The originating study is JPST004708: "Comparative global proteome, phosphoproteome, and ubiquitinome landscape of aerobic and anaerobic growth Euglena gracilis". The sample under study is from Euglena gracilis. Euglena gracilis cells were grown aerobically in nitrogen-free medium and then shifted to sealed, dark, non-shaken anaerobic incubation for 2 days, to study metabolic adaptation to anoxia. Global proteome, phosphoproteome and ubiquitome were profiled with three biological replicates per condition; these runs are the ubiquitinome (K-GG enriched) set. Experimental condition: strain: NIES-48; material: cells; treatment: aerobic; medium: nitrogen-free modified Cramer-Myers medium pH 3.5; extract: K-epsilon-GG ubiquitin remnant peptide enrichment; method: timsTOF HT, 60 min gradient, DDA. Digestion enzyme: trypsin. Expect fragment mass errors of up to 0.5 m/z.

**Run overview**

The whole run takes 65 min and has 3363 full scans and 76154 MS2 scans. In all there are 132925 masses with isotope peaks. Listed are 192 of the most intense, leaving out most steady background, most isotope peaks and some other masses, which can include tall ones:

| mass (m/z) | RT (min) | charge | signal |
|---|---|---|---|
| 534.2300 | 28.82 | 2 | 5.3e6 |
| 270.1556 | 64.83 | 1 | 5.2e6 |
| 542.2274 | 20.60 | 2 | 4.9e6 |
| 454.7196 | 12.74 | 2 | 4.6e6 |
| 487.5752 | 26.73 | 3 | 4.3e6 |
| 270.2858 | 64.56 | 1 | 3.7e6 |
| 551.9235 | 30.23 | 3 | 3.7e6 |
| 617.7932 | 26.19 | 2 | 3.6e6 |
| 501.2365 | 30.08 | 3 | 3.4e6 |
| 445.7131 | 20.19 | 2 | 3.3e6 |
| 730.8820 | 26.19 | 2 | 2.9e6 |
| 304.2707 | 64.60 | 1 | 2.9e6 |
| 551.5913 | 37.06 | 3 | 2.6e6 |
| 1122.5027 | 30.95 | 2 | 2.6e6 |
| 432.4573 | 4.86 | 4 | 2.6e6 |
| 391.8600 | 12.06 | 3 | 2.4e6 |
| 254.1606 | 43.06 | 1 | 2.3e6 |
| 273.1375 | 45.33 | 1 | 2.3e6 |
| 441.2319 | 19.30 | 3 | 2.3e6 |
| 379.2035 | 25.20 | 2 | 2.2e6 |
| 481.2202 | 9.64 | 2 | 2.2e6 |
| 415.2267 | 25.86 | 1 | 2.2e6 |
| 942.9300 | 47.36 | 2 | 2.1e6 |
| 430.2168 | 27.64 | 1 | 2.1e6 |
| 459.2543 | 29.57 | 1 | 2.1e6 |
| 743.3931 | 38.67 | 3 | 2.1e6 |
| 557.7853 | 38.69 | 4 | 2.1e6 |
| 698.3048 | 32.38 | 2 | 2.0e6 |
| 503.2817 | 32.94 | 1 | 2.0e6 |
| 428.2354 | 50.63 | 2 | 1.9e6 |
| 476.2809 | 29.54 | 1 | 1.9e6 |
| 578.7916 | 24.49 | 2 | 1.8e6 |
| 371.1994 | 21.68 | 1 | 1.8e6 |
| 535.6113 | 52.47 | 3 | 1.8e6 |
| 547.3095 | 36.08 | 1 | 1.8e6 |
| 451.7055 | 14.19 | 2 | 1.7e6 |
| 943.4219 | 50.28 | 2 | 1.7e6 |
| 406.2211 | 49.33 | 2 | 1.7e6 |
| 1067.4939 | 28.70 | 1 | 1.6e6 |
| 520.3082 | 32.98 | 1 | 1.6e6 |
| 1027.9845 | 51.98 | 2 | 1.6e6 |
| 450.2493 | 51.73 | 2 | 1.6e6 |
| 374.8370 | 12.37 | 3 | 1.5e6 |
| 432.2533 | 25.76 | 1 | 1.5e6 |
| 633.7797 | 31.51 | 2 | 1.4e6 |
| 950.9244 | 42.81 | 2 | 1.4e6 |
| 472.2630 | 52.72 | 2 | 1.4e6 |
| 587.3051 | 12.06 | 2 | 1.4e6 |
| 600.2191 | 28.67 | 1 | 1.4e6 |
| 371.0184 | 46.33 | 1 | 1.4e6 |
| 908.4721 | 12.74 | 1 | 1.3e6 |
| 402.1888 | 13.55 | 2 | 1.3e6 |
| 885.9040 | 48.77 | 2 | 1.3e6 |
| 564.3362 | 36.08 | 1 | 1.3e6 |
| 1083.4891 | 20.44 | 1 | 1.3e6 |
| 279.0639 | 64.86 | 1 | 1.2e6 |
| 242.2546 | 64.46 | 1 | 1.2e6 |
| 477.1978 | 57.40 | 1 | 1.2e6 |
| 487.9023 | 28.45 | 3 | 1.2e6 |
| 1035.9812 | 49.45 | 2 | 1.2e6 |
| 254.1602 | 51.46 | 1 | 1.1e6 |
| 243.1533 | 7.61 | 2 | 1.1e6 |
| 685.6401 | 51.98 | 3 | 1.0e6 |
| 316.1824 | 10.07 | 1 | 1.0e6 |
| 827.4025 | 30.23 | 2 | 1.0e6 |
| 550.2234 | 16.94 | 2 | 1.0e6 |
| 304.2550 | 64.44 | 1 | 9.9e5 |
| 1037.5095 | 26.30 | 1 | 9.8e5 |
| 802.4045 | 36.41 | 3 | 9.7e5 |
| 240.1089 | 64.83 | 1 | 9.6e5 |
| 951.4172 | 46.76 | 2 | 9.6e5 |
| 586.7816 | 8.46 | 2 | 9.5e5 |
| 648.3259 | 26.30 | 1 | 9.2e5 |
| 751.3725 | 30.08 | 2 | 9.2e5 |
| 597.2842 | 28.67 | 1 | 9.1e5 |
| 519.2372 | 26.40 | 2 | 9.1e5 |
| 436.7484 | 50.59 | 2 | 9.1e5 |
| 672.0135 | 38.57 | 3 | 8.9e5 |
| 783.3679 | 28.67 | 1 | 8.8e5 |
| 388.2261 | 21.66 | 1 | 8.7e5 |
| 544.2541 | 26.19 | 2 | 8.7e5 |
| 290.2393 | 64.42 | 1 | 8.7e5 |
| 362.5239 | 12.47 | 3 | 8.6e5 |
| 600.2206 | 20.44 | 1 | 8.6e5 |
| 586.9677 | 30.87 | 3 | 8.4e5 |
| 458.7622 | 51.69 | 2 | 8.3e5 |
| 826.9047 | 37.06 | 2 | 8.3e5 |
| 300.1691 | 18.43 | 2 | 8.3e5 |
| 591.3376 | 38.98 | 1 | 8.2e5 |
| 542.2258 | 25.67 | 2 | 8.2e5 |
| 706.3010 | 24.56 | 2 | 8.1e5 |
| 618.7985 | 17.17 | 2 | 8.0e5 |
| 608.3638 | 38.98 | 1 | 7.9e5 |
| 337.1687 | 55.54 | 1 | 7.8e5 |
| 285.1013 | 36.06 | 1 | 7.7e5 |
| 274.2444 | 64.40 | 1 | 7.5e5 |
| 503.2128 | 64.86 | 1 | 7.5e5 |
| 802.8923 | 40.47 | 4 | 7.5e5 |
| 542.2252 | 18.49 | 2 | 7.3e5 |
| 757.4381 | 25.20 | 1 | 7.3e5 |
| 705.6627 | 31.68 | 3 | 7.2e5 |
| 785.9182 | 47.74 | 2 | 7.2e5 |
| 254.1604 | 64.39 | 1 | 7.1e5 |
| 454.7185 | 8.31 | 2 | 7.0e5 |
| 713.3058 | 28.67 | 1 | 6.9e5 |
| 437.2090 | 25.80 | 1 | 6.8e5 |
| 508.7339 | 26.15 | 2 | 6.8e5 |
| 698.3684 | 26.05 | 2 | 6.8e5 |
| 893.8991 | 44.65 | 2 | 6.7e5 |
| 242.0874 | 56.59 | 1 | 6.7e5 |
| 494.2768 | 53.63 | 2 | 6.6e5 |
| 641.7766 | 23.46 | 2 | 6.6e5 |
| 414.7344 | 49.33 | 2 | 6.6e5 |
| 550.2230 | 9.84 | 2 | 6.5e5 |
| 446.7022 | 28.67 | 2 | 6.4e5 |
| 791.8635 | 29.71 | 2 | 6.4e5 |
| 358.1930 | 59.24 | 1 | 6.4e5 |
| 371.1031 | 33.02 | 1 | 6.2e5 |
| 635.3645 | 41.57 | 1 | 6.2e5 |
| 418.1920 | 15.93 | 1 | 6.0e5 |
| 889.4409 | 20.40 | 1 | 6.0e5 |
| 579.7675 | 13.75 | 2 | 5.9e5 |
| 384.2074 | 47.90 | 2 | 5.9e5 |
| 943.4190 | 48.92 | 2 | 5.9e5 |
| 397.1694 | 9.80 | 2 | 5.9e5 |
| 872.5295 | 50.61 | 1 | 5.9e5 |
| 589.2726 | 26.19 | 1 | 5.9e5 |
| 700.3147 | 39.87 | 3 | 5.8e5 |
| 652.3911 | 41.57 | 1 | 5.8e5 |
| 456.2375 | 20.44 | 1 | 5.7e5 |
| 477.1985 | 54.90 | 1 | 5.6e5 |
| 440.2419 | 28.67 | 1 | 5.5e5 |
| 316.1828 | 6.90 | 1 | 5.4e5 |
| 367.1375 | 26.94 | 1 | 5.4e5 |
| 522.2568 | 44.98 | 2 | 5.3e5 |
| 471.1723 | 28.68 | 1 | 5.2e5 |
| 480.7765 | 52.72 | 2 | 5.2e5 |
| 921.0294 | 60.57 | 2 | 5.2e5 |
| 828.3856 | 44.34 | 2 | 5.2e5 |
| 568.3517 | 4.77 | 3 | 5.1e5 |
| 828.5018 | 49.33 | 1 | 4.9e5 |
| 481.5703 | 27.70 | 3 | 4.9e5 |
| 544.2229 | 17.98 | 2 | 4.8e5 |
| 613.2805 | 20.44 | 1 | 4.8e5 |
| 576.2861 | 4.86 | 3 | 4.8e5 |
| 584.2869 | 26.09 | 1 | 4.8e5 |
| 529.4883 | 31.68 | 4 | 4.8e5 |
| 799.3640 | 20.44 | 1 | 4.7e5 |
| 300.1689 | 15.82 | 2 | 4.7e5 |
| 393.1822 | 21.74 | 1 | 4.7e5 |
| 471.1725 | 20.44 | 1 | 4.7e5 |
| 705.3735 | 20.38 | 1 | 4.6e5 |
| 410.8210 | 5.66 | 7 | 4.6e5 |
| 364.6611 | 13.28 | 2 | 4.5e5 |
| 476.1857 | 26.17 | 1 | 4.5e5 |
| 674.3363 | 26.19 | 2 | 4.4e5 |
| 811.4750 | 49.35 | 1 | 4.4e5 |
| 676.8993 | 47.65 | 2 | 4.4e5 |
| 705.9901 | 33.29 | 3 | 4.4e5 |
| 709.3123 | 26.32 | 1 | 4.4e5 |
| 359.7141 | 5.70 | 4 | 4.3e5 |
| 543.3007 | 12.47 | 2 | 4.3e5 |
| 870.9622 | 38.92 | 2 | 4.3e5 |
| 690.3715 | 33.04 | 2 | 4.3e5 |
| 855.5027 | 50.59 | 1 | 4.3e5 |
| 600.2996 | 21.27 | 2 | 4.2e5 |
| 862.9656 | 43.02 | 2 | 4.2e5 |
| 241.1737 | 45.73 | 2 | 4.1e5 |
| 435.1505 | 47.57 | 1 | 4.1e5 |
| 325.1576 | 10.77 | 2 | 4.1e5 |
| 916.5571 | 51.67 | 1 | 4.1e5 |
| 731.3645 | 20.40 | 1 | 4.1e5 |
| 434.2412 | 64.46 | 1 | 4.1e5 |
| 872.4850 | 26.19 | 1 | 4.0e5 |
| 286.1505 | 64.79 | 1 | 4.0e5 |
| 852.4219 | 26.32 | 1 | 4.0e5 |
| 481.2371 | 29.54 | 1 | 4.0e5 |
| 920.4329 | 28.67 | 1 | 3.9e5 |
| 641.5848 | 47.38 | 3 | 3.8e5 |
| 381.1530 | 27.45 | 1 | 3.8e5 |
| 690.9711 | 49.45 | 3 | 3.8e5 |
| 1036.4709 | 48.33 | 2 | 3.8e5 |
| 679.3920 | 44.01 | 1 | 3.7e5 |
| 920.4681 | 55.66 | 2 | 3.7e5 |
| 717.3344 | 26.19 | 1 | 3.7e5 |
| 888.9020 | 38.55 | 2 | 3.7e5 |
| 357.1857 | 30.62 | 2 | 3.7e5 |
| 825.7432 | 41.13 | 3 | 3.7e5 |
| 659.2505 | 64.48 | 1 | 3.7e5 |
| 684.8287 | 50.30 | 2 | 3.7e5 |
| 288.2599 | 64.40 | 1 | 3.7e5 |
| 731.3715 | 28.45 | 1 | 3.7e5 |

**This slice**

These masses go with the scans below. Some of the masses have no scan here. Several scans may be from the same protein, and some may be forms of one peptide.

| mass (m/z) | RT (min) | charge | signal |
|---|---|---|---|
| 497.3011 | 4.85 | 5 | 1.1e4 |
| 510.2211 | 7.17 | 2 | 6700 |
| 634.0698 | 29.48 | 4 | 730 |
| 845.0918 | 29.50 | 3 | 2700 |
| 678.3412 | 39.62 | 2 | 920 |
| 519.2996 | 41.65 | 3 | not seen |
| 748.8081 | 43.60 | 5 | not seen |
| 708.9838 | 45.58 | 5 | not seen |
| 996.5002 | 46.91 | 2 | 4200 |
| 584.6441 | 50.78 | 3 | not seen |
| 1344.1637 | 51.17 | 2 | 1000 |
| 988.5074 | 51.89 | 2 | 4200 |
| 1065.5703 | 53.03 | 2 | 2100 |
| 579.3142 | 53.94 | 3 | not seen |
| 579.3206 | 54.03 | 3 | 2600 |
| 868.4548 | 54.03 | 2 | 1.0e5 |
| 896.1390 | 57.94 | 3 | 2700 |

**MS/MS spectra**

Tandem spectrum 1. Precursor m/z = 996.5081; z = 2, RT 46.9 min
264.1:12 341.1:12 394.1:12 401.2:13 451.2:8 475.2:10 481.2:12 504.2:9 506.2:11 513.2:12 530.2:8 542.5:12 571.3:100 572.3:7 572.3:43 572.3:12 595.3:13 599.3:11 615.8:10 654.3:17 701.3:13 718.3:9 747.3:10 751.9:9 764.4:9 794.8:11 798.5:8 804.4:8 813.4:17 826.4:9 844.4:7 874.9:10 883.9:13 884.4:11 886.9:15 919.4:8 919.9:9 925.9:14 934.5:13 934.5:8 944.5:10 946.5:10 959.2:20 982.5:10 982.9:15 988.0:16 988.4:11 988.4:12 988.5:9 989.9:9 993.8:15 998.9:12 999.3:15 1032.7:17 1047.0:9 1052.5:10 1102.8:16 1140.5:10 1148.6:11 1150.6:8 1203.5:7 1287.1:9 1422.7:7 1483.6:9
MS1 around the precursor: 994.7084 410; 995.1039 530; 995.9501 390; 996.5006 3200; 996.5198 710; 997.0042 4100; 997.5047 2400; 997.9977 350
Best candidate: ILNLM[+15.9949]DQVDSYIPTPTR 0.90
Protein: Elongation factor Tu, chloroplastic (tufA, P02991, Euglena gracilis)
Assigned peaks:
264.1 12 unassigned
341.1 12 b3
394.1 12 unassigned
401.2 13 unassigned
451.2 8 unassigned
475.2 10 unassigned
481.2 12 unassigned
504.2 9 unassigned
506.2 11 unassigned
513.2 12 unassigned
530.2 8 unassigned
542.5 12 unassigned
571.3 100 y5
572.3 7 y5 M+1
572.3 43 unassigned
572.3 12 unassigned
595.3 13 unassigned
599.3 11 unassigned
615.8 10 unassigned
654.3 17 unassigned
701.3 13 unassigned
718.3 9 unassigned
747.3 10 unassigned
751.9 9 unassigned
764.4 9 unassigned
794.8 11 unassigned
798.5 8 unassigned
804.4 8 unassigned
813.4 17 unassigned
826.4 9 b7-H2O or y14^2
844.4 7 b7
874.9 10 unassigned
883.9 13 unassigned
884.4 11 unassigned
886.9 15 unassigned
919.4 8 unassigned
919.9 9 unassigned
925.9 14 unassigned
934.5 13 y8
934.5 8 unassigned
944.5 10 unassigned
946.5 10 unassigned
959.2 20 unassigned
982.5 10 unassigned
982.9 15 unassigned
988.0 16 unassigned
988.4 11 unassigned
988.4 12 unassigned
988.5 9 unassigned
989.9 9 unassigned
993.8 15 unassigned
998.9 12 unassigned
999.3 15 unassigned
1032.7 17 unassigned
1047.0 9 unassigned
1052.5 10 unassigned
1102.8 16 unassigned
1140.5 10 unassigned
1148.6 11 y10
1150.6 8 unassigned
1203.5 7 unassigned
1287.1 9 unassigned
1422.7 7 unassigned
1483.6 9 unassigned

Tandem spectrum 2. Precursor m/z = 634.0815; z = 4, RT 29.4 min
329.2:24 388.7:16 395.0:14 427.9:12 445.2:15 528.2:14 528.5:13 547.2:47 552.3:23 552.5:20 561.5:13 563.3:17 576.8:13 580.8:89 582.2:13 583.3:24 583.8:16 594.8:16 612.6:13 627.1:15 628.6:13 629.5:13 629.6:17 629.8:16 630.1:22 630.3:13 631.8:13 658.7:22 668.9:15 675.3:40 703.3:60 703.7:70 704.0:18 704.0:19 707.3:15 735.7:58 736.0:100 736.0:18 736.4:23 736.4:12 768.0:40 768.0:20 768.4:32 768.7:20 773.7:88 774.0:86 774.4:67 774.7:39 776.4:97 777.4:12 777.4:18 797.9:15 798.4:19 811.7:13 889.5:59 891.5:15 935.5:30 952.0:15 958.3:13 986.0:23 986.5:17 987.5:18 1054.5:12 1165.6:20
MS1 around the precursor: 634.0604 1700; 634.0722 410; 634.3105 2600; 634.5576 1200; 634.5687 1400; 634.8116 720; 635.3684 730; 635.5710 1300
Best candidate: TINPHTKFDSQVYILTKEEGGR 0.99
Protein: Elongation factor Tu, chloroplastic (tufA, P02991, Euglena gracilis)
Assigned peaks:
329.2 24 b3
388.7 16 y7^2
395.0 14 unassigned
427.9 12 unassigned
445.2 15 y8^2
528.2 14 unassigned
528.5 13 unassigned
547.2 47 y5
552.3 23 unassigned
552.5 20 unassigned
561.5 13 unassigned
563.3 17 b5
576.8 13 unassigned
580.8 89 unassigned
582.2 13 unassigned
583.3 24 y10^2
583.8 16 unassigned
594.8 16 unassigned
612.6 13 unassigned
627.1 15 unassigned
628.6 13 unassigned
629.5 13 unassigned
629.6 17 unassigned
629.8 16 prec-H2O^4
630.1 22 unassigned
630.3 13 unassigned
631.8 13 unassigned
658.7 22 unassigned
668.9 15 unassigned
675.3 40 y6
703.3 60 unassigned
703.7 70 y18^3
704.0 18 unassigned
704.0 19 unassigned
707.3 15 unassigned
735.7 58 unassigned
736.0 100 y19^3
736.0 18 unassigned
736.4 23 unassigned
736.4 12 unassigned
768.0 40 unassigned
768.0 20 unassigned
768.4 32 b20^3
768.7 20 unassigned
773.7 88 y20^3
774.0 86 unassigned
774.4 67 unassigned
774.7 39 unassigned
776.4 97 y7
777.4 12 y7 M+1
777.4 18 unassigned
797.9 15 unassigned
798.4 19 y14^2
811.7 13 y21^3
889.5 59 y8
891.5 15 unassigned
935.5 30 y16^2
952.0 15 unassigned
958.3 13 unassigned
986.0 23 y17^2
986.5 17 unassigned
987.5 18 unassigned
1054.5 12 b9 or y18^2
1165.6 20 y10

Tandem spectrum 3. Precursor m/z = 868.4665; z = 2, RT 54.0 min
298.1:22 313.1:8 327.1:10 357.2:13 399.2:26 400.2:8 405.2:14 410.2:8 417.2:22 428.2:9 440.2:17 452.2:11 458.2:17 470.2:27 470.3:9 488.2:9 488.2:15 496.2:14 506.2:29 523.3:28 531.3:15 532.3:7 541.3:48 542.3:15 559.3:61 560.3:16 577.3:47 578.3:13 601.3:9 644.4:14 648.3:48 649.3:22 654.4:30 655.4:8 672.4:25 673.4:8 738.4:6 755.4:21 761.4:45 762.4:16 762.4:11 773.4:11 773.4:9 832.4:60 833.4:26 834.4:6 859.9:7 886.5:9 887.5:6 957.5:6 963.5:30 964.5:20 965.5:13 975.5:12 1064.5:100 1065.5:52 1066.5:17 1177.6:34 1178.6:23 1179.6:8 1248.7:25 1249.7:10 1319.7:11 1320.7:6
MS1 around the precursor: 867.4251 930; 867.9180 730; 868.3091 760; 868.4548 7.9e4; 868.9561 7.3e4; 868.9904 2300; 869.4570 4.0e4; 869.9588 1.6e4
Best candidate: TTLTAAITMALAATGNSK 0.99
Protein: Elongation factor Tu, chloroplastic (tufA, P02991, Euglena gracilis)
Assigned peaks:
298.1 22 b3-H2O
313.1 8 unassigned
327.1 10 unassigned
357.2 13 unassigned
399.2 26 b4-H2O
400.2 8 unassigned
405.2 14 y4
410.2 8 unassigned
417.2 22 b4
428.2 9 unassigned
440.2 17 unassigned
452.2 11 unassigned
458.2 17 unassigned
470.2 27 b5-H2O
470.3 9 unassigned
488.2 9 unassigned
488.2 15 b5
496.2 14 unassigned
506.2 29 y5
523.3 28 unassigned
531.3 15 a6
532.3 7 unassigned
541.3 48 b6-H2O
542.3 15 b6-H2O M+1
559.3 61 b6
560.3 16 unassigned
577.3 47 y6
578.3 13 y6 M+1
601.3 9 unassigned
644.4 14 a7
648.3 48 y7
649.3 22 y7 M+1
654.4 30 b7-H2O
655.4 8 unassigned
672.4 25 b7
673.4 8 b7 M+1
738.4 6 unassigned
755.4 21 b8-H2O
761.4 45 y8
762.4 16 y8 M+1
762.4 11 unassigned
773.4 11 b8
773.4 9 unassigned
832.4 60 y9
833.4 26 y9 M+1
834.4 6 unassigned
859.9 7 unassigned
886.5 9 b9-H2O
887.5 6 unassigned
957.5 6 b10-H2O
963.5 30 y10
964.5 20 y10 M+1
965.5 13 unassigned
975.5 12 b10
1064.5 100 y11
1065.5 52 y11 M+1
1066.5 17 unassigned
1177.6 34 y12
1178.6 23 y12 M+1
1179.6 8 unassigned
1248.7 25 y13
1249.7 10 y13 M+1
1319.7 11 y14
1320.7 6 y14 M+1

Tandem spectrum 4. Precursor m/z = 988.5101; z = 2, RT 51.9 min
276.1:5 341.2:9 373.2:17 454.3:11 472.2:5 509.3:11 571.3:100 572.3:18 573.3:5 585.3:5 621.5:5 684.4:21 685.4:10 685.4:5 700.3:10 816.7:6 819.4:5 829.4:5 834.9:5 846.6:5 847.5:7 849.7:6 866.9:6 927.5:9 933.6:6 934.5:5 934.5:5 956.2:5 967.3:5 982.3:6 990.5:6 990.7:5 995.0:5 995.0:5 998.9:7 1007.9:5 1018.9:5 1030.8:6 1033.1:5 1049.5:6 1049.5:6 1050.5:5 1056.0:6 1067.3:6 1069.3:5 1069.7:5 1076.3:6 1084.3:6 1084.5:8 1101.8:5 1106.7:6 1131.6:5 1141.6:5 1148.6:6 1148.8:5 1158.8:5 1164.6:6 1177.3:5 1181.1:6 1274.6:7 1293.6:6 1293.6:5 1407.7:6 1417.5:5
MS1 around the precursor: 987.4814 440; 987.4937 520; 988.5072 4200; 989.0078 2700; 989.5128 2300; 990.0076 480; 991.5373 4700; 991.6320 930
Against scan 1, the neutral mass is about 16.00 Da lighter. Recurring here: scan 1's b3, y5 and y10.
Best candidate: ILNLMDQVDSYIPTPTR 0.99
Protein: Elongation factor Tu, chloroplastic (tufA, P02991, Euglena gracilis)
Assigned peaks:
276.1 5 y2
341.2 9 b3
373.2 17 y3
454.3 11 b4
472.2 5 unassigned
509.3 11 unassigned
571.3 100 y5
572.3 18 y5 M+1
573.3 5 unassigned
585.3 5 b5
621.5 5 unassigned
684.4 21 y6
685.4 10 y6 M+1
685.4 5 unassigned
700.3 10 b6
816.7 6 unassigned
819.4 5 unassigned
829.4 5 y7-H2O
834.9 5 unassigned
846.6 5 unassigned
847.5 7 y7
849.7 6 unassigned
866.9 6 unassigned
927.5 9 b8
933.6 6 unassigned
934.5 5 unassigned
934.5 5 unassigned
956.2 5 unassigned
967.3 5 unassigned
982.3 6 unassigned
990.5 6 unassigned
990.7 5 unassigned
995.0 5 unassigned
995.0 5 unassigned
998.9 7 unassigned
1007.9 5 unassigned
1018.9 5 unassigned
1030.8 6 unassigned
1033.1 5 unassigned
1049.5 6 unassigned
1049.5 6 y9
1050.5 5 unassigned
1056.0 6 unassigned
1067.3 6 unassigned
1069.3 5 unassigned
1069.7 5 unassigned
1076.3 6 unassigned
1084.3 6 unassigned
1084.5 8 unassigned
1101.8 5 unassigned
1106.7 6 unassigned
1131.6 5 y10-NH3
1141.6 5 unassigned
1148.6 6 y10
1148.8 5 unassigned
1158.8 5 unassigned
1164.6 6 unassigned
1177.3 5 unassigned
1181.1 6 unassigned
1274.6 7 b11-H2O
1293.6 6 unassigned
1293.6 5 unassigned
1407.7 6 unassigned
1417.5 5 unassigned

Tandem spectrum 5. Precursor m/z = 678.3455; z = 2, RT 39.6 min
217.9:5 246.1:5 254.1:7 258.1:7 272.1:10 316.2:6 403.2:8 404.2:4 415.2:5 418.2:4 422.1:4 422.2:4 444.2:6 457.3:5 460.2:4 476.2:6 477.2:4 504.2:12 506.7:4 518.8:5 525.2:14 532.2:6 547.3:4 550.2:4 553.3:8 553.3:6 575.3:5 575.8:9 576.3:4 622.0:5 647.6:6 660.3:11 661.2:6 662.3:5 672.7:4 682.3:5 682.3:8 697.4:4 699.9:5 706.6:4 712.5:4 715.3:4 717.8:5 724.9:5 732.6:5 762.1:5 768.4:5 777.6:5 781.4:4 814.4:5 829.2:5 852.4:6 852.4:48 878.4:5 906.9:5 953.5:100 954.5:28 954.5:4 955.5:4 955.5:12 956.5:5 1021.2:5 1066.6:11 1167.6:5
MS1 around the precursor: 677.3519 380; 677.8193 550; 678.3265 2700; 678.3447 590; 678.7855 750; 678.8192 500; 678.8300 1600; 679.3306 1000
Best candidate: STTITGLEMFQK 0.99
Protein: Elongation factor Tu, chloroplastic (tufA, P02991, Euglena gracilis)
Assigned peaks:
217.9 5 unassigned
246.1 5 unassigned
254.1 7 unassigned
258.1 7 y2-NH3
272.1 10 b3-H2O
316.2 6 unassigned
403.2 8 b4
404.2 4 unassigned
415.2 5 unassigned
418.2 4 unassigned
422.1 4 y3
422.2 4 unassigned
444.2 6 unassigned
457.3 5 unassigned
460.2 4 unassigned
476.2 6 a5
477.2 4 unassigned
504.2 12 b5
506.7 4 unassigned
518.8 5 unassigned
525.2 14 y9-H2O^2 or y9-NH3^2
532.2 6 unassigned
547.3 4 unassigned
550.2 4 unassigned
553.3 8 y4
553.3 6 unassigned
575.3 5 unassigned
575.8 9 y10-H2O^2 or y10-NH3^2
576.3 4 unassigned
622.0 5 unassigned
647.6 6 unassigned
660.3 11 unassigned
661.2 6 unassigned
662.3 5 unassigned
672.7 4 unassigned
682.3 5 unassigned
682.3 8 y5
697.4 4 unassigned
699.9 5 unassigned
706.6 4 unassigned
712.5 4 unassigned
715.3 4 unassigned
717.8 5 unassigned
724.9 5 unassigned
732.6 5 unassigned
762.1 5 unassigned
768.4 5 unassigned
777.6 5 unassigned
781.4 4 unassigned
814.4 5 unassigned
829.2 5 unassigned
852.4 6 unassigned
852.4 48 y7
878.4 5 unassigned
906.9 5 unassigned
953.5 100 y8
954.5 28 y8 M+1
954.5 4 unassigned
955.5 4 unassigned
955.5 12 unassigned
956.5 5 unassigned
1021.2 5 unassigned
1066.6 11 y9
1167.6 5 y10

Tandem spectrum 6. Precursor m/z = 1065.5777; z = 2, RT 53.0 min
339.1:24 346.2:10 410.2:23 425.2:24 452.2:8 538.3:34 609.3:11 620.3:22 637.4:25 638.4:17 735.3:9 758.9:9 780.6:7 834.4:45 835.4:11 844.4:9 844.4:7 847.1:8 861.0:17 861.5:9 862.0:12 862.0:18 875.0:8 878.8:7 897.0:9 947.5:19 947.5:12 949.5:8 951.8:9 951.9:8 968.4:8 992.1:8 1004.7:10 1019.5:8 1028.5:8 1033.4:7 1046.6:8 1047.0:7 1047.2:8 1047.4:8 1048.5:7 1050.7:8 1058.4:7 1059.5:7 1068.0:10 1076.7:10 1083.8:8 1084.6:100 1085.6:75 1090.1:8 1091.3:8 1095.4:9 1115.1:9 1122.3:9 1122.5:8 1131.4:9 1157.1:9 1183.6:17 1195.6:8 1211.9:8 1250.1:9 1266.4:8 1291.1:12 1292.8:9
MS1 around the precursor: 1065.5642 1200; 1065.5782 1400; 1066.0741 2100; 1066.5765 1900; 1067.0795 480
Best candidate: [-17.0265]-QGAVAPLDVIVPAGNTGLEPTK 0.90
Protein: 60S large subunit ribosomal protein uL10 (A0A7L5NT17, Euglena gracilis)
Assigned peaks:
339.1 24 b4
346.2 10 unassigned
410.2 23 b5
425.2 24 unassigned
452.2 8 unassigned
538.3 34 unassigned
609.3 11 unassigned
620.3 22 b7
637.4 25 unassigned
638.4 17 unassigned
735.3 9 b8
758.9 9 unassigned
780.6 7 unassigned
834.4 45 b9
835.4 11 b9 M+1
844.4 9 unassigned
844.4 7 unassigned
847.1 8 unassigned
861.0 17 y17^2
861.5 9 unassigned
862.0 12 unassigned
862.0 18 unassigned
875.0 8 unassigned
878.8 7 unassigned
897.0 9 unassigned
947.5 19 b10
947.5 12 unassigned
949.5 8 unassigned
951.8 9 unassigned
951.9 8 unassigned
968.4 8 unassigned
992.1 8 unassigned
1004.7 10 unassigned
1019.5 8 unassigned
1028.5 8 b11-H2O
1033.4 7 unassigned
1046.6 8 b11
1047.0 7 unassigned
1047.2 8 unassigned
1047.4 8 unassigned
1048.5 7 unassigned
1050.7 8 unassigned
1058.4 7 unassigned
1059.5 7 unassigned
1068.0 10 unassigned
1076.7 10 unassigned
1083.8 8 unassigned
1084.6 100 y11
1085.6 75 y11 M+1
1090.1 8 unassigned
1091.3 8 unassigned
1095.4 9 unassigned
1115.1 9 unassigned
1122.3 9 unassigned
1122.5 8 unassigned
1131.4 9 unassigned
1157.1 9 unassigned
1183.6 17 y12
1195.6 8 unassigned
1211.9 8 unassigned
1250.1 9 unassigned
1266.4 8 unassigned
1291.1 12 unassigned
1292.8 9 unassigned

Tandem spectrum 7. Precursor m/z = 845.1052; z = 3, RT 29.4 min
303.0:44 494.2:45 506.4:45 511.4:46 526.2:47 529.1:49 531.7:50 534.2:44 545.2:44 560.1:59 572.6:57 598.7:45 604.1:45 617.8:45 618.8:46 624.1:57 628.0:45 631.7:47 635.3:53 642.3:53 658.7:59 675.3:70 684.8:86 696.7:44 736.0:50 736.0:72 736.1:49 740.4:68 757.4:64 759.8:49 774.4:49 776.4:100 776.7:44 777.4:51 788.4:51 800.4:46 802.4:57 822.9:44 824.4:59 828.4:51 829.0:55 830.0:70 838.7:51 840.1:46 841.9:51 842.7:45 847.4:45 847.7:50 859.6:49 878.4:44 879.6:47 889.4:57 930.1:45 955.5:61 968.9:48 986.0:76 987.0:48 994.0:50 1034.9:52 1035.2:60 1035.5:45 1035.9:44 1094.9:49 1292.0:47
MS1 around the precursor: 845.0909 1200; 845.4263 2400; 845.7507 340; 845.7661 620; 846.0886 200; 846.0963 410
The same neutral mass as scan 2, in a different charge state and at about the same time. Recurring here: scan 2's y6, y7, y8 and y17^2.
Best candidate: TINPHTKFDSQVYILTKEEGGR 0.90
Protein: Elongation factor Tu, chloroplastic (tufA, P02991, Euglena gracilis)
Assigned peaks:
303.0 44 unassigned
494.2 45 unassigned
506.4 45 unassigned
511.4 46 unassigned
526.2 47 unassigned
529.1 49 unassigned
531.7 50 unassigned
534.2 44 unassigned
545.2 44 unassigned
560.1 59 unassigned
572.6 57 unassigned
598.7 45 unassigned
604.1 45 unassigned
617.8 45 unassigned
618.8 46 unassigned
624.1 57 unassigned
628.0 45 unassigned
631.7 47 unassigned
635.3 53 b11^2
642.3 53 unassigned
658.7 59 unassigned
675.3 70 y6
684.8 86 b12^2
696.7 44 unassigned
736.0 50 unassigned
736.0 72 unassigned
736.1 49 unassigned
740.4 68 y13^2
757.4 64 unassigned
759.8 49 unassigned
774.4 49 unassigned
776.4 100 y7
776.7 44 unassigned
777.4 51 unassigned
788.4 51 unassigned
800.4 46 unassigned
802.4 57 unassigned
822.9 44 b14^2
824.4 59 unassigned
828.4 51 unassigned
829.0 55 unassigned
830.0 70 unassigned
838.7 51 unassigned
840.1 46 unassigned
841.9 51 unassigned
842.7 45 unassigned
847.4 45 unassigned
847.7 50 unassigned
859.6 49 unassigned
878.4 44 unassigned
879.6 47 b15^2
889.4 57 y8
930.1 45 b16^2
955.5 61 unassigned
968.9 48 unassigned
986.0 76 y17^2
987.0 48 unassigned
994.0 50 b17^2
1034.9 52 unassigned
1035.2 60 unassigned
1035.5 45 unassigned
1035.9 44 unassigned
1094.9 49 unassigned
1292.0 47 unassigned

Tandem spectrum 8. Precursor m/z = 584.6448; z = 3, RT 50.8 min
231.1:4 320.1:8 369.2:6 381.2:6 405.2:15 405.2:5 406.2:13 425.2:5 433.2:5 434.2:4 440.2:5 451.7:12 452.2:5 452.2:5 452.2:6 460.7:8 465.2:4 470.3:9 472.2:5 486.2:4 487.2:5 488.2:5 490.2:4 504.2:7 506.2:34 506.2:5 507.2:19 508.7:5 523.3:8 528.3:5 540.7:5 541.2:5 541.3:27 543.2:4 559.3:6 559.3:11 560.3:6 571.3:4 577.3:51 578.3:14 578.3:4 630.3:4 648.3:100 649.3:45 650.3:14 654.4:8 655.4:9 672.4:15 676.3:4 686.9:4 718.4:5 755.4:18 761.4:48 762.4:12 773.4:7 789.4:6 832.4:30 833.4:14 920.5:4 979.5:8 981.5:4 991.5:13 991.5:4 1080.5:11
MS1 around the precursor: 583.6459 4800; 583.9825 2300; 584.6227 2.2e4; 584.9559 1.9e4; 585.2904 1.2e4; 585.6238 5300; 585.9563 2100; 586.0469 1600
Compared with scan 3, this peptide measures about 15.99 Da heavier. Shared peaks include scan 3's b7, b8, y4, y5, y6, y7, y8 and y9. Moved by the same mass: that scan's b10 to 991.5, y10 to 979.5, y11 to 1080.5.
Best candidate: TTLTAAITM[+15.9949]ALAATGNSK 0.99
Protein: Elongation factor Tu, chloroplastic (tufA, P02991, Euglena gracilis)
Assigned peaks:
231.1 4 unassigned
320.1 8 unassigned
369.2 6 unassigned
381.2 6 y8^2
405.2 15 y4
405.2 5 unassigned
406.2 13 unassigned
425.2 5 unassigned
433.2 5 unassigned
434.2 4 unassigned
440.2 5 unassigned
451.7 12 b9-H2O^2
452.2 5 unassigned
452.2 5 unassigned
452.2 6 unassigned
460.7 8 b9^2
465.2 4 unassigned
470.3 9 b5-H2O
472.2 5 unassigned
486.2 4 unassigned
487.2 5 b10-H2O^2
488.2 5 unassigned
490.2 4 y10^2
504.2 7 unassigned
506.2 34 y5
506.2 5 unassigned
507.2 19 unassigned
508.7 5 unassigned
523.3 8 unassigned
528.3 5 unassigned
540.7 5 y11^2
541.2 5 unassigned
541.3 27 unassigned
543.2 4 unassigned
559.3 6 unassigned
559.3 11 b6
560.3 6 unassigned
571.3 4 unassigned
577.3 51 y6
578.3 14 y6 M+1
578.3 4 unassigned
630.3 4 y7-H2O
648.3 100 y7
649.3 45 y7 M+1
650.3 14 unassigned
654.4 8 b7-H2O
655.4 9 b7-NH3
672.4 15 b7
676.3 4 unassigned
686.9 4 unassigned
718.4 5 unassigned
755.4 18 b8-H2O
761.4 48 y8
762.4 12 y8 M+1
773.4 7 b8
789.4 6 unassigned
832.4 30 y9
833.4 14 y9 M+1
920.5 4 b9
979.5 8 y10
981.5 4 unassigned
991.5 13 b10
991.5 4 unassigned
1080.5 11 y11

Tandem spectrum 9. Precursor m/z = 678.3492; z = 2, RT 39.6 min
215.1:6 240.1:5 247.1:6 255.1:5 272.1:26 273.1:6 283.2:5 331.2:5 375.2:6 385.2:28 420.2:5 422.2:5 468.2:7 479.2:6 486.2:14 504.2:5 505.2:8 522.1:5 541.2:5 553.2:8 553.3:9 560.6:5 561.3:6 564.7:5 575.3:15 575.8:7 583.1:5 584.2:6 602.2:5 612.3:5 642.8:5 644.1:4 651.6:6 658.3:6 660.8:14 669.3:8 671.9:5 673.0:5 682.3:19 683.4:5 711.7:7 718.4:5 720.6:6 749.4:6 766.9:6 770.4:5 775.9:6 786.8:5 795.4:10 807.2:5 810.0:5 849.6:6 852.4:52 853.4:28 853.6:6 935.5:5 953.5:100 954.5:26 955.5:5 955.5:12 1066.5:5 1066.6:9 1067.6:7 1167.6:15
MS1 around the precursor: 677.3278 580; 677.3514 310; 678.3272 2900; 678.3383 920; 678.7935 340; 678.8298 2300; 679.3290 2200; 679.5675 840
The same precursor as scan 5 and at about the same time. Recurring here: that scan's b5, y3, y4, y5, y7, y8, y9 and y10.
Best candidate: STTITGLEMFQK 0.99
Protein: Elongation factor Tu, chloroplastic (tufA, P02991, Euglena gracilis)
Assigned peaks:
215.1 6 unassigned
240.1 5 unassigned
247.1 6 unassigned
255.1 5 unassigned
272.1 26 b3-H2O
273.1 6 unassigned
283.2 5 unassigned
331.2 5 unassigned
375.2 6 a4
385.2 28 b4-H2O
420.2 5 unassigned
422.2 5 y3
468.2 7 unassigned
479.2 6 unassigned
486.2 14 b5-H2O
504.2 5 b5
505.2 8 unassigned
522.1 5 unassigned
541.2 5 unassigned
553.2 8 unassigned
553.3 9 y4
560.6 5 unassigned
561.3 6 b6
564.7 5 unassigned
575.3 15 y10-H2O^2
575.8 7 unassigned
583.1 5 unassigned
584.2 6 unassigned
602.2 5 unassigned
612.3 5 unassigned
642.8 5 unassigned
644.1 4 unassigned
651.6 6 unassigned
658.3 6 unassigned
660.8 14 unassigned
669.3 8 prec-H2O^2
671.9 5 unassigned
673.0 5 unassigned
682.3 19 y5
683.4 5 y5 M+1
711.7 7 unassigned
718.4 5 unassigned
720.6 6 unassigned
749.4 6 unassigned
766.9 6 unassigned
770.4 5 unassigned
775.9 6 unassigned
786.8 5 unassigned
795.4 10 y6
807.2 5 unassigned
810.0 5 unassigned
849.6 6 unassigned
852.4 52 y7
853.4 28 y7 M+1
853.6 6 unassigned
935.5 5 y8-H2O
953.5 100 y8
954.5 26 y8 M+1
955.5 5 unassigned
955.5 12 unassigned
1066.5 5 unassigned
1066.6 9 y9
1067.6 7 y9 M+1
1167.6 15 y10

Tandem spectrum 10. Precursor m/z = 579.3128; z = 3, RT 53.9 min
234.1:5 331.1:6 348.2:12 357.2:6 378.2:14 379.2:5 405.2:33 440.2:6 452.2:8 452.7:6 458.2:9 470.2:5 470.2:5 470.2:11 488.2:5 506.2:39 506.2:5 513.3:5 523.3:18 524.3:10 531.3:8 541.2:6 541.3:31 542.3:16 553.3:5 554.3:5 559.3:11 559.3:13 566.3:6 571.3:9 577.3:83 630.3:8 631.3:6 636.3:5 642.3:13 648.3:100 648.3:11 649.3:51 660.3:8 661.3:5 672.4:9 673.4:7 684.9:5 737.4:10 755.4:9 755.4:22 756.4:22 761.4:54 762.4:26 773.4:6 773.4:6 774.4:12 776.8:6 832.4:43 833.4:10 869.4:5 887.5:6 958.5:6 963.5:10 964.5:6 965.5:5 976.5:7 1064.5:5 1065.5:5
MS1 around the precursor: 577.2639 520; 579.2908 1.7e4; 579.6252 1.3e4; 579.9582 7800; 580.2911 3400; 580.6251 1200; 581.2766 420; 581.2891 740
Same neutral mass as scan 3, at another charge and at about the same time. Recurring here: scan 3's y4, y5, y6, y7, y8, y9, y10 and y11.
Best candidate: TTLTAAITMALAATGNSK 0.99
Protein: Elongation factor Tu, chloroplastic (tufA, P02991, Euglena gracilis)
Assigned peaks:
234.1 5 y2
331.1 6 y3-NH3
348.2 12 y3
357.2 6 unassigned
378.2 14 unassigned
379.2 5 unassigned
405.2 33 y4
440.2 6 unassigned
452.2 8 unassigned
452.7 6 b9^2
458.2 9 unassigned
470.2 5 unassigned
470.2 5 unassigned
470.2 11 b5-H2O
488.2 5 unassigned
506.2 39 y5
506.2 5 unassigned
513.3 5 unassigned
523.3 18 unassigned
524.3 10 unassigned
531.3 8 a6
541.2 6 unassigned
541.3 31 b6-H2O
542.3 16 unassigned
553.3 5 unassigned
554.3 5 unassigned
559.3 11 unassigned
559.3 13 b6
566.3 6 unassigned
571.3 9 b12-H2O^2
577.3 83 y6
630.3 8 y7-H2O
631.3 6 unassigned
636.3 5 unassigned
642.3 13 unassigned
648.3 100 y7
648.3 11 unassigned
649.3 51 unassigned
660.3 8 y14^2
661.3 5 unassigned
672.4 9 b7
673.4 7 unassigned
684.9 5 unassigned
737.4 10 unassigned
755.4 9 unassigned
755.4 22 b8-H2O
756.4 22 unassigned
761.4 54 y8
762.4 26 y8 M+1
773.4 6 b8
773.4 6 unassigned
774.4 12 unassigned
776.8 6 unassigned
832.4 43 y9
833.4 10 y9 M+1
869.4 5 unassigned
887.5 6 unassigned
958.5 6 unassigned
963.5 10 y10
964.5 6 y10 M+1
965.5 5 unassigned
976.5 7 unassigned
1064.5 5 y11
1065.5 5 unassigned

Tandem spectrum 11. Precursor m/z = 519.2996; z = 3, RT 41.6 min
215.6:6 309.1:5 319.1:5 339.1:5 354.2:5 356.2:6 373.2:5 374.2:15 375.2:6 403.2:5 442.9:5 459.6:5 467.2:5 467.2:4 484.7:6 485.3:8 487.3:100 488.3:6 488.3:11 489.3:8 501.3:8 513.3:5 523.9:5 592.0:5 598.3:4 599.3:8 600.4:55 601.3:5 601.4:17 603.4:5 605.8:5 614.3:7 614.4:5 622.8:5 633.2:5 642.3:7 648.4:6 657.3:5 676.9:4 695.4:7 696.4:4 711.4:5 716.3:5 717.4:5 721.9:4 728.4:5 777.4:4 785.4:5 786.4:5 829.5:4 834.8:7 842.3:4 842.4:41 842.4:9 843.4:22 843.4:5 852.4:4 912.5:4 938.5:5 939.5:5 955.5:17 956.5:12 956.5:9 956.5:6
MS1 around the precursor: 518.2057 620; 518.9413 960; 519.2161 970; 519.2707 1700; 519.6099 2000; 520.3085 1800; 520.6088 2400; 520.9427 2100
Best candidate: EGGRTVGAGVVLSIIQ 0.85
Protein: Elongation factor Tu, chloroplastic (tufA, P02991, Euglena gracilis)
Assigned peaks:
215.6 6 unassigned
309.1 5 unassigned
319.1 5 unassigned
339.1 5 unassigned
354.2 5 unassigned
356.2 6 unassigned
373.2 5 y3
374.2 15 unassigned
375.2 6 unassigned
403.2 5 unassigned
442.9 5 unassigned
459.6 5 unassigned
467.2 5 unassigned
467.2 4 unassigned
484.7 6 unassigned
485.3 8 unassigned
487.3 100 unassigned
488.3 6 unassigned
488.3 11 unassigned
489.3 8 unassigned
501.3 8 b5
513.3 5 unassigned
523.9 5 unassigned
592.0 5 unassigned
598.3 4 unassigned
599.3 8 unassigned
600.4 55 b6
601.3 5 b6 M+1
601.4 17 unassigned
603.4 5 unassigned
605.8 5 unassigned
614.3 7 unassigned
614.4 5 unassigned
622.8 5 unassigned
633.2 5 unassigned
642.3 7 unassigned
648.4 6 unassigned
657.3 5 b7
676.9 4 unassigned
695.4 7 unassigned
696.4 4 unassigned
711.4 5 unassigned
716.3 5 unassigned
717.4 5 unassigned
721.9 4 unassigned
728.4 5 b8
777.4 4 unassigned
785.4 5 b9
786.4 5 unassigned
829.5 4 unassigned
834.8 7 unassigned
842.3 4 unassigned
842.4 41 unassigned
842.4 9 unassigned
843.4 22 unassigned
843.4 5 unassigned
852.4 4 unassigned
912.5 4 unassigned
938.5 5 unassigned
939.5 5 unassigned
955.5 17 a11
956.5 12 unassigned
956.5 9 unassigned
956.5 6 unassigned

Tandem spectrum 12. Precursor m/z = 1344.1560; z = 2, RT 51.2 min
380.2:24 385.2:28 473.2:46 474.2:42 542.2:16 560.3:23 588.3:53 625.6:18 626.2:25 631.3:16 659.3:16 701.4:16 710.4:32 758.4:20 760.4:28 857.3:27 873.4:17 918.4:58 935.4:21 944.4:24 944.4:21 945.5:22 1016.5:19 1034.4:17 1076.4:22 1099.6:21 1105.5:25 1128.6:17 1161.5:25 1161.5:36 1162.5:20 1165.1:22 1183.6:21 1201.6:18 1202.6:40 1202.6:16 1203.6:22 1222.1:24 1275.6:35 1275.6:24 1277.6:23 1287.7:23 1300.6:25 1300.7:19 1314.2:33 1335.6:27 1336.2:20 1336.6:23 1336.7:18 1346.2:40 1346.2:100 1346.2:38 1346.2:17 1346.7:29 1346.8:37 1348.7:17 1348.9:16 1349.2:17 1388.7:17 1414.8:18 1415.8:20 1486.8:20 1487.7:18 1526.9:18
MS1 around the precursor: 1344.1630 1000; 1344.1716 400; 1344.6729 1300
Best candidate: NMITGAAQMDGAILVVSAADGPMPQTK 0.90
Protein: Elongation factor Tu, chloroplastic (tufA, P02991, Euglena gracilis)
Assigned peaks:
380.2 24 unassigned
385.2 28 unassigned
473.2 46 y4
474.2 42 unassigned
542.2 16 unassigned
560.3 23 a6
588.3 53 b6
625.6 18 unassigned
626.2 25 unassigned
631.3 16 a7
659.3 16 b7
701.4 16 y6
710.4 32 unassigned
758.4 20 y7
760.4 28 unassigned
857.3 27 unassigned
873.4 17 y8
918.4 58 b9
935.4 21 unassigned
944.4 24 y9
944.4 21 unassigned
945.5 22 unassigned
1016.5 19 b10-NH3
1034.4 17 unassigned
1076.4 22 unassigned
1099.6 21 unassigned
1105.5 25 unassigned
1128.6 17 unassigned
1161.5 25 unassigned
1161.5 36 b12
1162.5 20 b12 M+1
1165.1 22 y24^2
1183.6 21 y12-H2O
1201.6 18 y12
1202.6 40 unassigned
1202.6 16 unassigned
1203.6 22 unassigned
1222.1 24 unassigned
1275.6 35 unassigned
1275.6 24 unassigned
1277.6 23 unassigned
1287.7 23 unassigned
1300.6 25 y13
1300.7 19 unassigned
1314.2 33 unassigned
1335.6 27 unassigned
1336.2 20 unassigned
1336.6 23 unassigned
1336.7 18 unassigned
1346.2 40 unassigned
1346.2 100 unassigned
1346.2 38 unassigned
1346.2 17 unassigned
1346.7 29 unassigned
1346.8 37 unassigned
1348.7 17 unassigned
1348.9 16 unassigned
1349.2 17 unassigned
1388.7 17 unassigned
1414.8 18 unassigned
1415.8 20 unassigned
1486.8 20 b15
1487.7 18 b15 M+1
1526.9 18 y15

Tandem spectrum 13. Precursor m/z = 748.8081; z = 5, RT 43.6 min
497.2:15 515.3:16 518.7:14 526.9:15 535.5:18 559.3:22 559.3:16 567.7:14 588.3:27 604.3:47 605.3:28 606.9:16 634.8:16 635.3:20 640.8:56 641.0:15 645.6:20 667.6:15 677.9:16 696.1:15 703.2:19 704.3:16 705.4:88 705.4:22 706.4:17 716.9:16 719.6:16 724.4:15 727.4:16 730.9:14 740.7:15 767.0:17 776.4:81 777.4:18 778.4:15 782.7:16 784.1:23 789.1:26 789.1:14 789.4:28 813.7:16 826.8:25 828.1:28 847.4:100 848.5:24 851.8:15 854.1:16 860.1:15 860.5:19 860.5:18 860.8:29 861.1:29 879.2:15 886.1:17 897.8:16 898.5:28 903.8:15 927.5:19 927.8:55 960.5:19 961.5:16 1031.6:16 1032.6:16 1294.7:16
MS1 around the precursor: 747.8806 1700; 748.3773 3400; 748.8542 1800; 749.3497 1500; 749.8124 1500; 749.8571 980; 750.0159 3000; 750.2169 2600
Best candidate: TKPHINIGTIGHVDHGKTTLTAAITMALAATGNSKAK 0.90
Protein: Elongation factor Tu, chloroplastic (tufA, P02991, Euglena gracilis)
Assigned peaks:
497.2 15 unassigned
515.3 16 unassigned
518.7 14 unassigned
526.9 15 unassigned
535.5 18 unassigned
559.3 22 unassigned
559.3 16 b5-H2O
567.7 14 unassigned
588.3 27 unassigned
604.3 47 y6
605.3 28 unassigned
606.9 16 unassigned
634.8 16 unassigned
635.3 20 b12^2
640.8 56 unassigned
641.0 15 unassigned
645.6 20 unassigned
667.6 15 unassigned
677.9 16 unassigned
696.1 15 unassigned
703.2 19 unassigned
704.3 16 unassigned
705.4 88 y7
705.4 22 unassigned
706.4 17 unassigned
716.9 16 unassigned
719.6 16 unassigned
724.4 15 unassigned
727.4 16 unassigned
730.9 14 unassigned
740.7 15 unassigned
767.0 17 unassigned
776.4 81 y8
777.4 18 y8 M+1
778.4 15 unassigned
782.7 16 unassigned
784.1 23 unassigned
789.1 26 unassigned
789.1 14 unassigned
789.4 28 unassigned
813.7 16 unassigned
826.8 25 unassigned
828.1 28 unassigned
847.4 100 y9
848.5 24 y9 M+1
851.8 15 unassigned
854.1 16 unassigned
860.1 15 unassigned
860.5 19 unassigned
860.5 18 unassigned
860.8 29 unassigned
861.1 29 unassigned
879.2 15 unassigned
886.1 17 unassigned
897.8 16 unassigned
898.5 28 unassigned
903.8 15 unassigned
927.5 19 unassigned
927.8 55 b27^3
960.5 19 y10
961.5 16 unassigned
1031.6 16 y11
1032.6 16 unassigned
1294.7 16 unassigned

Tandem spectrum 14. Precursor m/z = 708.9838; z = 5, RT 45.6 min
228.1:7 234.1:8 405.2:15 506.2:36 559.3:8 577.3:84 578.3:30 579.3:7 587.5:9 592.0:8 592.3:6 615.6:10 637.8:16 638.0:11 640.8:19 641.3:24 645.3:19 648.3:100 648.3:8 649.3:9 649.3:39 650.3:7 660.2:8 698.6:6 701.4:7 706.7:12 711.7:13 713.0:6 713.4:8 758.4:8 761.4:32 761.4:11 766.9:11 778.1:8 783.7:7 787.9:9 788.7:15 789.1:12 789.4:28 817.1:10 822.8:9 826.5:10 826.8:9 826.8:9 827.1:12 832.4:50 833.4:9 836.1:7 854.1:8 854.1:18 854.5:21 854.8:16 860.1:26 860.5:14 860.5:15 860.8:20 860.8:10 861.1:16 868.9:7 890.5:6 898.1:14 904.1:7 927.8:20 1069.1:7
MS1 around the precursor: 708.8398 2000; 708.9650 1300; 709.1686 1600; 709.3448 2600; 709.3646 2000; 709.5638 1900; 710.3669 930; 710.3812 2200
Relative to scan 13, this peptide measures about 199.12 Da lighter. The peaks in common include scan 13's b27^3. Shifted by that mass: scan 13's y6 to 405.2 (y4 here), y7 to 506.2 (y5 here), y8 to 577.3 (y6 here), y9 to 648.3 (y7 here), y10 to 761.4 (y8 here).
Best candidate: TKPHINIGTIGHVDHGKTTLTAAITMALAATGNSK 0.99
Protein: Elongation factor Tu, chloroplastic (tufA, P02991, Euglena gracilis)
Assigned peaks:
228.1 7 unassigned
234.1 8 y2
405.2 15 y4
506.2 36 y5
559.3 8 y6-H2O or b5-H2O
577.3 84 y6
578.3 30 y6 M+1
579.3 7 unassigned
587.5 9 unassigned
592.0 8 unassigned
592.3 6 unassigned
615.6 10 unassigned
637.8 16 unassigned
638.0 11 unassigned
640.8 19 unassigned
641.3 24 y20^3
645.3 19 unassigned
648.3 100 y7
648.3 8 unassigned
649.3 9 unassigned
649.3 39 unassigned
650.3 7 unassigned
660.2 8 unassigned
698.6 6 unassigned
701.4 7 unassigned
706.7 12 unassigned
711.7 13 unassigned
713.0 6 unassigned
713.4 8 unassigned
758.4 8 unassigned
761.4 32 y8
761.4 11 unassigned
766.9 11 unassigned
778.1 8 unassigned
783.7 7 unassigned
787.9 9 unassigned
788.7 15 unassigned
789.1 12 b23^3
789.4 28 unassigned
817.1 10 unassigned
822.8 9 unassigned
826.5 10 unassigned
826.8 9 b24^3
826.8 9 unassigned
827.1 12 unassigned
832.4 50 y9
833.4 9 y9 M+1
836.1 7 unassigned
854.1 8 unassigned
854.1 18 unassigned
854.5 21 unassigned
854.8 16 unassigned
860.1 26 unassigned
860.5 14 unassigned
860.5 15 unassigned
860.8 20 unassigned
860.8 10 unassigned
861.1 16 unassigned
868.9 7 y18^2
890.5 6 unassigned
898.1 14 unassigned
904.1 7 unassigned
927.8 20 b27^3
1069.1 7 unassigned

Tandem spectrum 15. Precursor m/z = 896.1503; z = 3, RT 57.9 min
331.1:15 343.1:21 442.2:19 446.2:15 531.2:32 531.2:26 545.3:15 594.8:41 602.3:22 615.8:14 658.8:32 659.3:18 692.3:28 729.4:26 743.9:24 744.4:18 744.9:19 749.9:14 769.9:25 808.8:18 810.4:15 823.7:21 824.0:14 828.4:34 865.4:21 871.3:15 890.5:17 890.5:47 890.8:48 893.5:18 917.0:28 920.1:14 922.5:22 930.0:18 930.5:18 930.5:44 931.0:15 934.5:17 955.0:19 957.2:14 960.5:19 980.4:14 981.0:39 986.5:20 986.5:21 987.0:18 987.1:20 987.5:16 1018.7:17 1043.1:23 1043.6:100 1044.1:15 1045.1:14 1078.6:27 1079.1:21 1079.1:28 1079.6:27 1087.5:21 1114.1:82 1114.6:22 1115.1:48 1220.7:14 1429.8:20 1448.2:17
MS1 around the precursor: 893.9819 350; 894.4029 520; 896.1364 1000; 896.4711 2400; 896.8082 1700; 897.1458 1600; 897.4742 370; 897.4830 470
Best candidate: VGSSEAALLQMLGIKPFFYGM[+15.9949]AIVK 0.99
Protein: 60S large subunit ribosomal protein uL10 (A0A7L5NT17, Euglena gracilis)
Assigned peaks:
331.1 15 b4
343.1 21 unassigned
442.2 19 b5-H2O
446.2 15 unassigned
531.2 32 b6
531.2 26 unassigned
545.3 15 unassigned
594.8 41 y10^2
602.3 22 b7
615.8 14 unassigned
658.8 32 y11^2
659.3 18 unassigned
692.3 28 unassigned
729.4 26 unassigned
743.9 24 y13^2
744.4 18 unassigned
744.9 19 unassigned
749.9 14 b15^2
769.9 25 unassigned
808.8 18 unassigned
810.4 15 b9-H2O
823.7 21 unassigned
824.0 14 unassigned
828.4 34 b9
865.4 21 unassigned
871.3 15 unassigned
890.5 17 unassigned
890.5 47 prec-H2O^3
890.8 48 unassigned
893.5 18 unassigned
917.0 28 unassigned
920.1 14 unassigned
922.5 22 unassigned
930.0 18 unassigned
930.5 18 unassigned
930.5 44 y16^2
931.0 15 unassigned
934.5 17 unassigned
955.0 19 unassigned
957.2 14 unassigned
960.5 19 unassigned
980.4 14 unassigned
981.0 39 unassigned
986.5 20 unassigned
986.5 21 y17^2
987.0 18 unassigned
987.1 20 unassigned
987.5 16 unassigned
1018.7 17 unassigned
1043.1 23 unassigned
1043.6 100 y18^2
1044.1 15 unassigned
1045.1 14 unassigned
1078.6 27 y19^2
1079.1 21 unassigned
1079.1 28 unassigned
1079.6 27 unassigned
1087.5 21 b11
1114.1 82 y20^2
1114.6 22 unassigned
1115.1 48 unassigned
1220.7 14 unassigned
1429.8 20 y12
1448.2 17 unassigned

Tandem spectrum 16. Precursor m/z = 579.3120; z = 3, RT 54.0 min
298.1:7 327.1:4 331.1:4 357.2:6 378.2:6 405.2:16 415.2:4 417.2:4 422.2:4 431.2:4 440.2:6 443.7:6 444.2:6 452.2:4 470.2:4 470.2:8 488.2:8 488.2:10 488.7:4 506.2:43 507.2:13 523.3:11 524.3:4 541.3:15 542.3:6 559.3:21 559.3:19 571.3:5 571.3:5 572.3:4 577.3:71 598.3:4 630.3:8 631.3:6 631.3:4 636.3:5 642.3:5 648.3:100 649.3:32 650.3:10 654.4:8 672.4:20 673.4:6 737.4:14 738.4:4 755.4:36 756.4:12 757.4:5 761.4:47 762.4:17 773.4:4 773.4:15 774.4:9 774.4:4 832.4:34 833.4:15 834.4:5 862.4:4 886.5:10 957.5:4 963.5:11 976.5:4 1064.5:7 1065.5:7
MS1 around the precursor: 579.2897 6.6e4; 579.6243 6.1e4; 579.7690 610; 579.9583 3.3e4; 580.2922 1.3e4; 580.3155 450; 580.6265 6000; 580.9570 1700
The same precursor as scan 10 and at about the same time. The peaks in common include scan 10's y4, y5, y6, y7, y8, y9, y10 and y11.
Best candidate: TTLTAAITMALAATGNSK 0.99
Protein: Elongation factor Tu, chloroplastic (tufA, P02991, Euglena gracilis)
Assigned peaks:
298.1 7 b3-H2O
327.1 4 unassigned
331.1 4 y3-NH3
357.2 6 unassigned
378.2 6 unassigned
405.2 16 y4
415.2 4 unassigned
417.2 4 b4
422.2 4 unassigned
431.2 4 unassigned
440.2 6 unassigned
443.7 6 unassigned
444.2 6 unassigned
452.2 4 unassigned
470.2 4 unassigned
470.2 8 b5-H2O
488.2 8 unassigned
488.2 10 unassigned
488.7 4 unassigned
506.2 43 y5
507.2 13 y5 M+1
523.3 11 unassigned
524.3 4 unassigned
541.3 15 b6-H2O
542.3 6 b6-H2O M+1
559.3 21 b6
559.3 19 unassigned
571.3 5 unassigned
571.3 5 unassigned
572.3 4 unassigned
577.3 71 y6
598.3 4 unassigned
630.3 8 y7-H2O
631.3 6 unassigned
631.3 4 unassigned
636.3 5 unassigned
642.3 5 unassigned
648.3 100 y7
649.3 32 y7 M+1
650.3 10 unassigned
654.4 8 b7-H2O
672.4 20 b7
673.4 6 b7 M+1
737.4 14 unassigned
738.4 4 unassigned
755.4 36 b8-H2O
756.4 12 b8-H2O M+1
757.4 5 unassigned
761.4 47 y8
762.4 17 y8 M+1
773.4 4 unassigned
773.4 15 b8
774.4 9 b8 M+1
774.4 4 unassigned
832.4 34 y9
833.4 15 y9 M+1
834.4 5 unassigned
862.4 4 unassigned
886.5 10 b9-H2O
957.5 4 b10-H2O
963.5 11 y10
976.5 4 unassigned
1064.5 7 y11
1065.5 7 unassigned

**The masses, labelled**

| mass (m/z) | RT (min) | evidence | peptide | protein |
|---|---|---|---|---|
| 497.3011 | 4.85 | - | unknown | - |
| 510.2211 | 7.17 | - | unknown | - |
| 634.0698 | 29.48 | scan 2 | TINPHTKFDSQVYILTKEEGGR | tufA |
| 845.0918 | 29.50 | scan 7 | TINPHTKFDSQVYILTKEEGGR | tufA |
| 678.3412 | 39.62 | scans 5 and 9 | STTITGLEMFQK | tufA |
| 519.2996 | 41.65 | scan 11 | EGGRTVGAGVVLSIIQ | tufA |
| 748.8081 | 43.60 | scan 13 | TKPHINIGTIGHVDHGKTTLTAAITMALAATGNSKAK | tufA |
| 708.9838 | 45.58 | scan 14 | TKPHINIGTIGHVDHGKTTLTAAITMALAATGNSK | tufA |
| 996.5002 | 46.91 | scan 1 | ILNLM[+15.9949]DQVDSYIPTPTR | tufA |
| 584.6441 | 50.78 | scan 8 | TTLTAAITM[+15.9949]ALAATGNSK | tufA |
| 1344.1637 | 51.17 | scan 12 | NMITGAAQMDGAILVVSAADGPMPQTK | tufA |
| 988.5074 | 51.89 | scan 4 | ILNLMDQVDSYIPTPTR | tufA |
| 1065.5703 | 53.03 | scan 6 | [-17.0265]-QGAVAPLDVIVPAGNTGLEPTK | 60S large subunit ribosomal protein uL10 (A0A7L5NT17) |
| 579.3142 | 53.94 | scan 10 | TTLTAAITMALAATGNSK | tufA |
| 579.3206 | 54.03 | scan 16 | TTLTAAITMALAATGNSK | tufA |
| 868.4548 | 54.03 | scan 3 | TTLTAAITMALAATGNSK | tufA |
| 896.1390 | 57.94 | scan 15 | VGSSEAALLQMLGIKPFFYGM[+15.9949]AIVK | 60S large subunit ribosomal protein uL10 (A0A7L5NT17) |

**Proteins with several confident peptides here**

- Scans 1, 2, 3, 4, 5, 7, 8, 9, 10, 11, 12, 13, 14 and 16: 8 peptides of Elongation factor Tu, chloroplastic (tufA, P02991, Euglena gracilis). These scans cover residues 9-45, 91-117, 199-215, 263-274, 308-329 and 394-409 of its 409 residues.
- Scans 6 and 15: 2 peptides of 60S large subunit ribosomal protein uL10 (A0A7L5NT17, Euglena gracilis). These scans cover residues 141-162 and 195-219 of its 348 residues.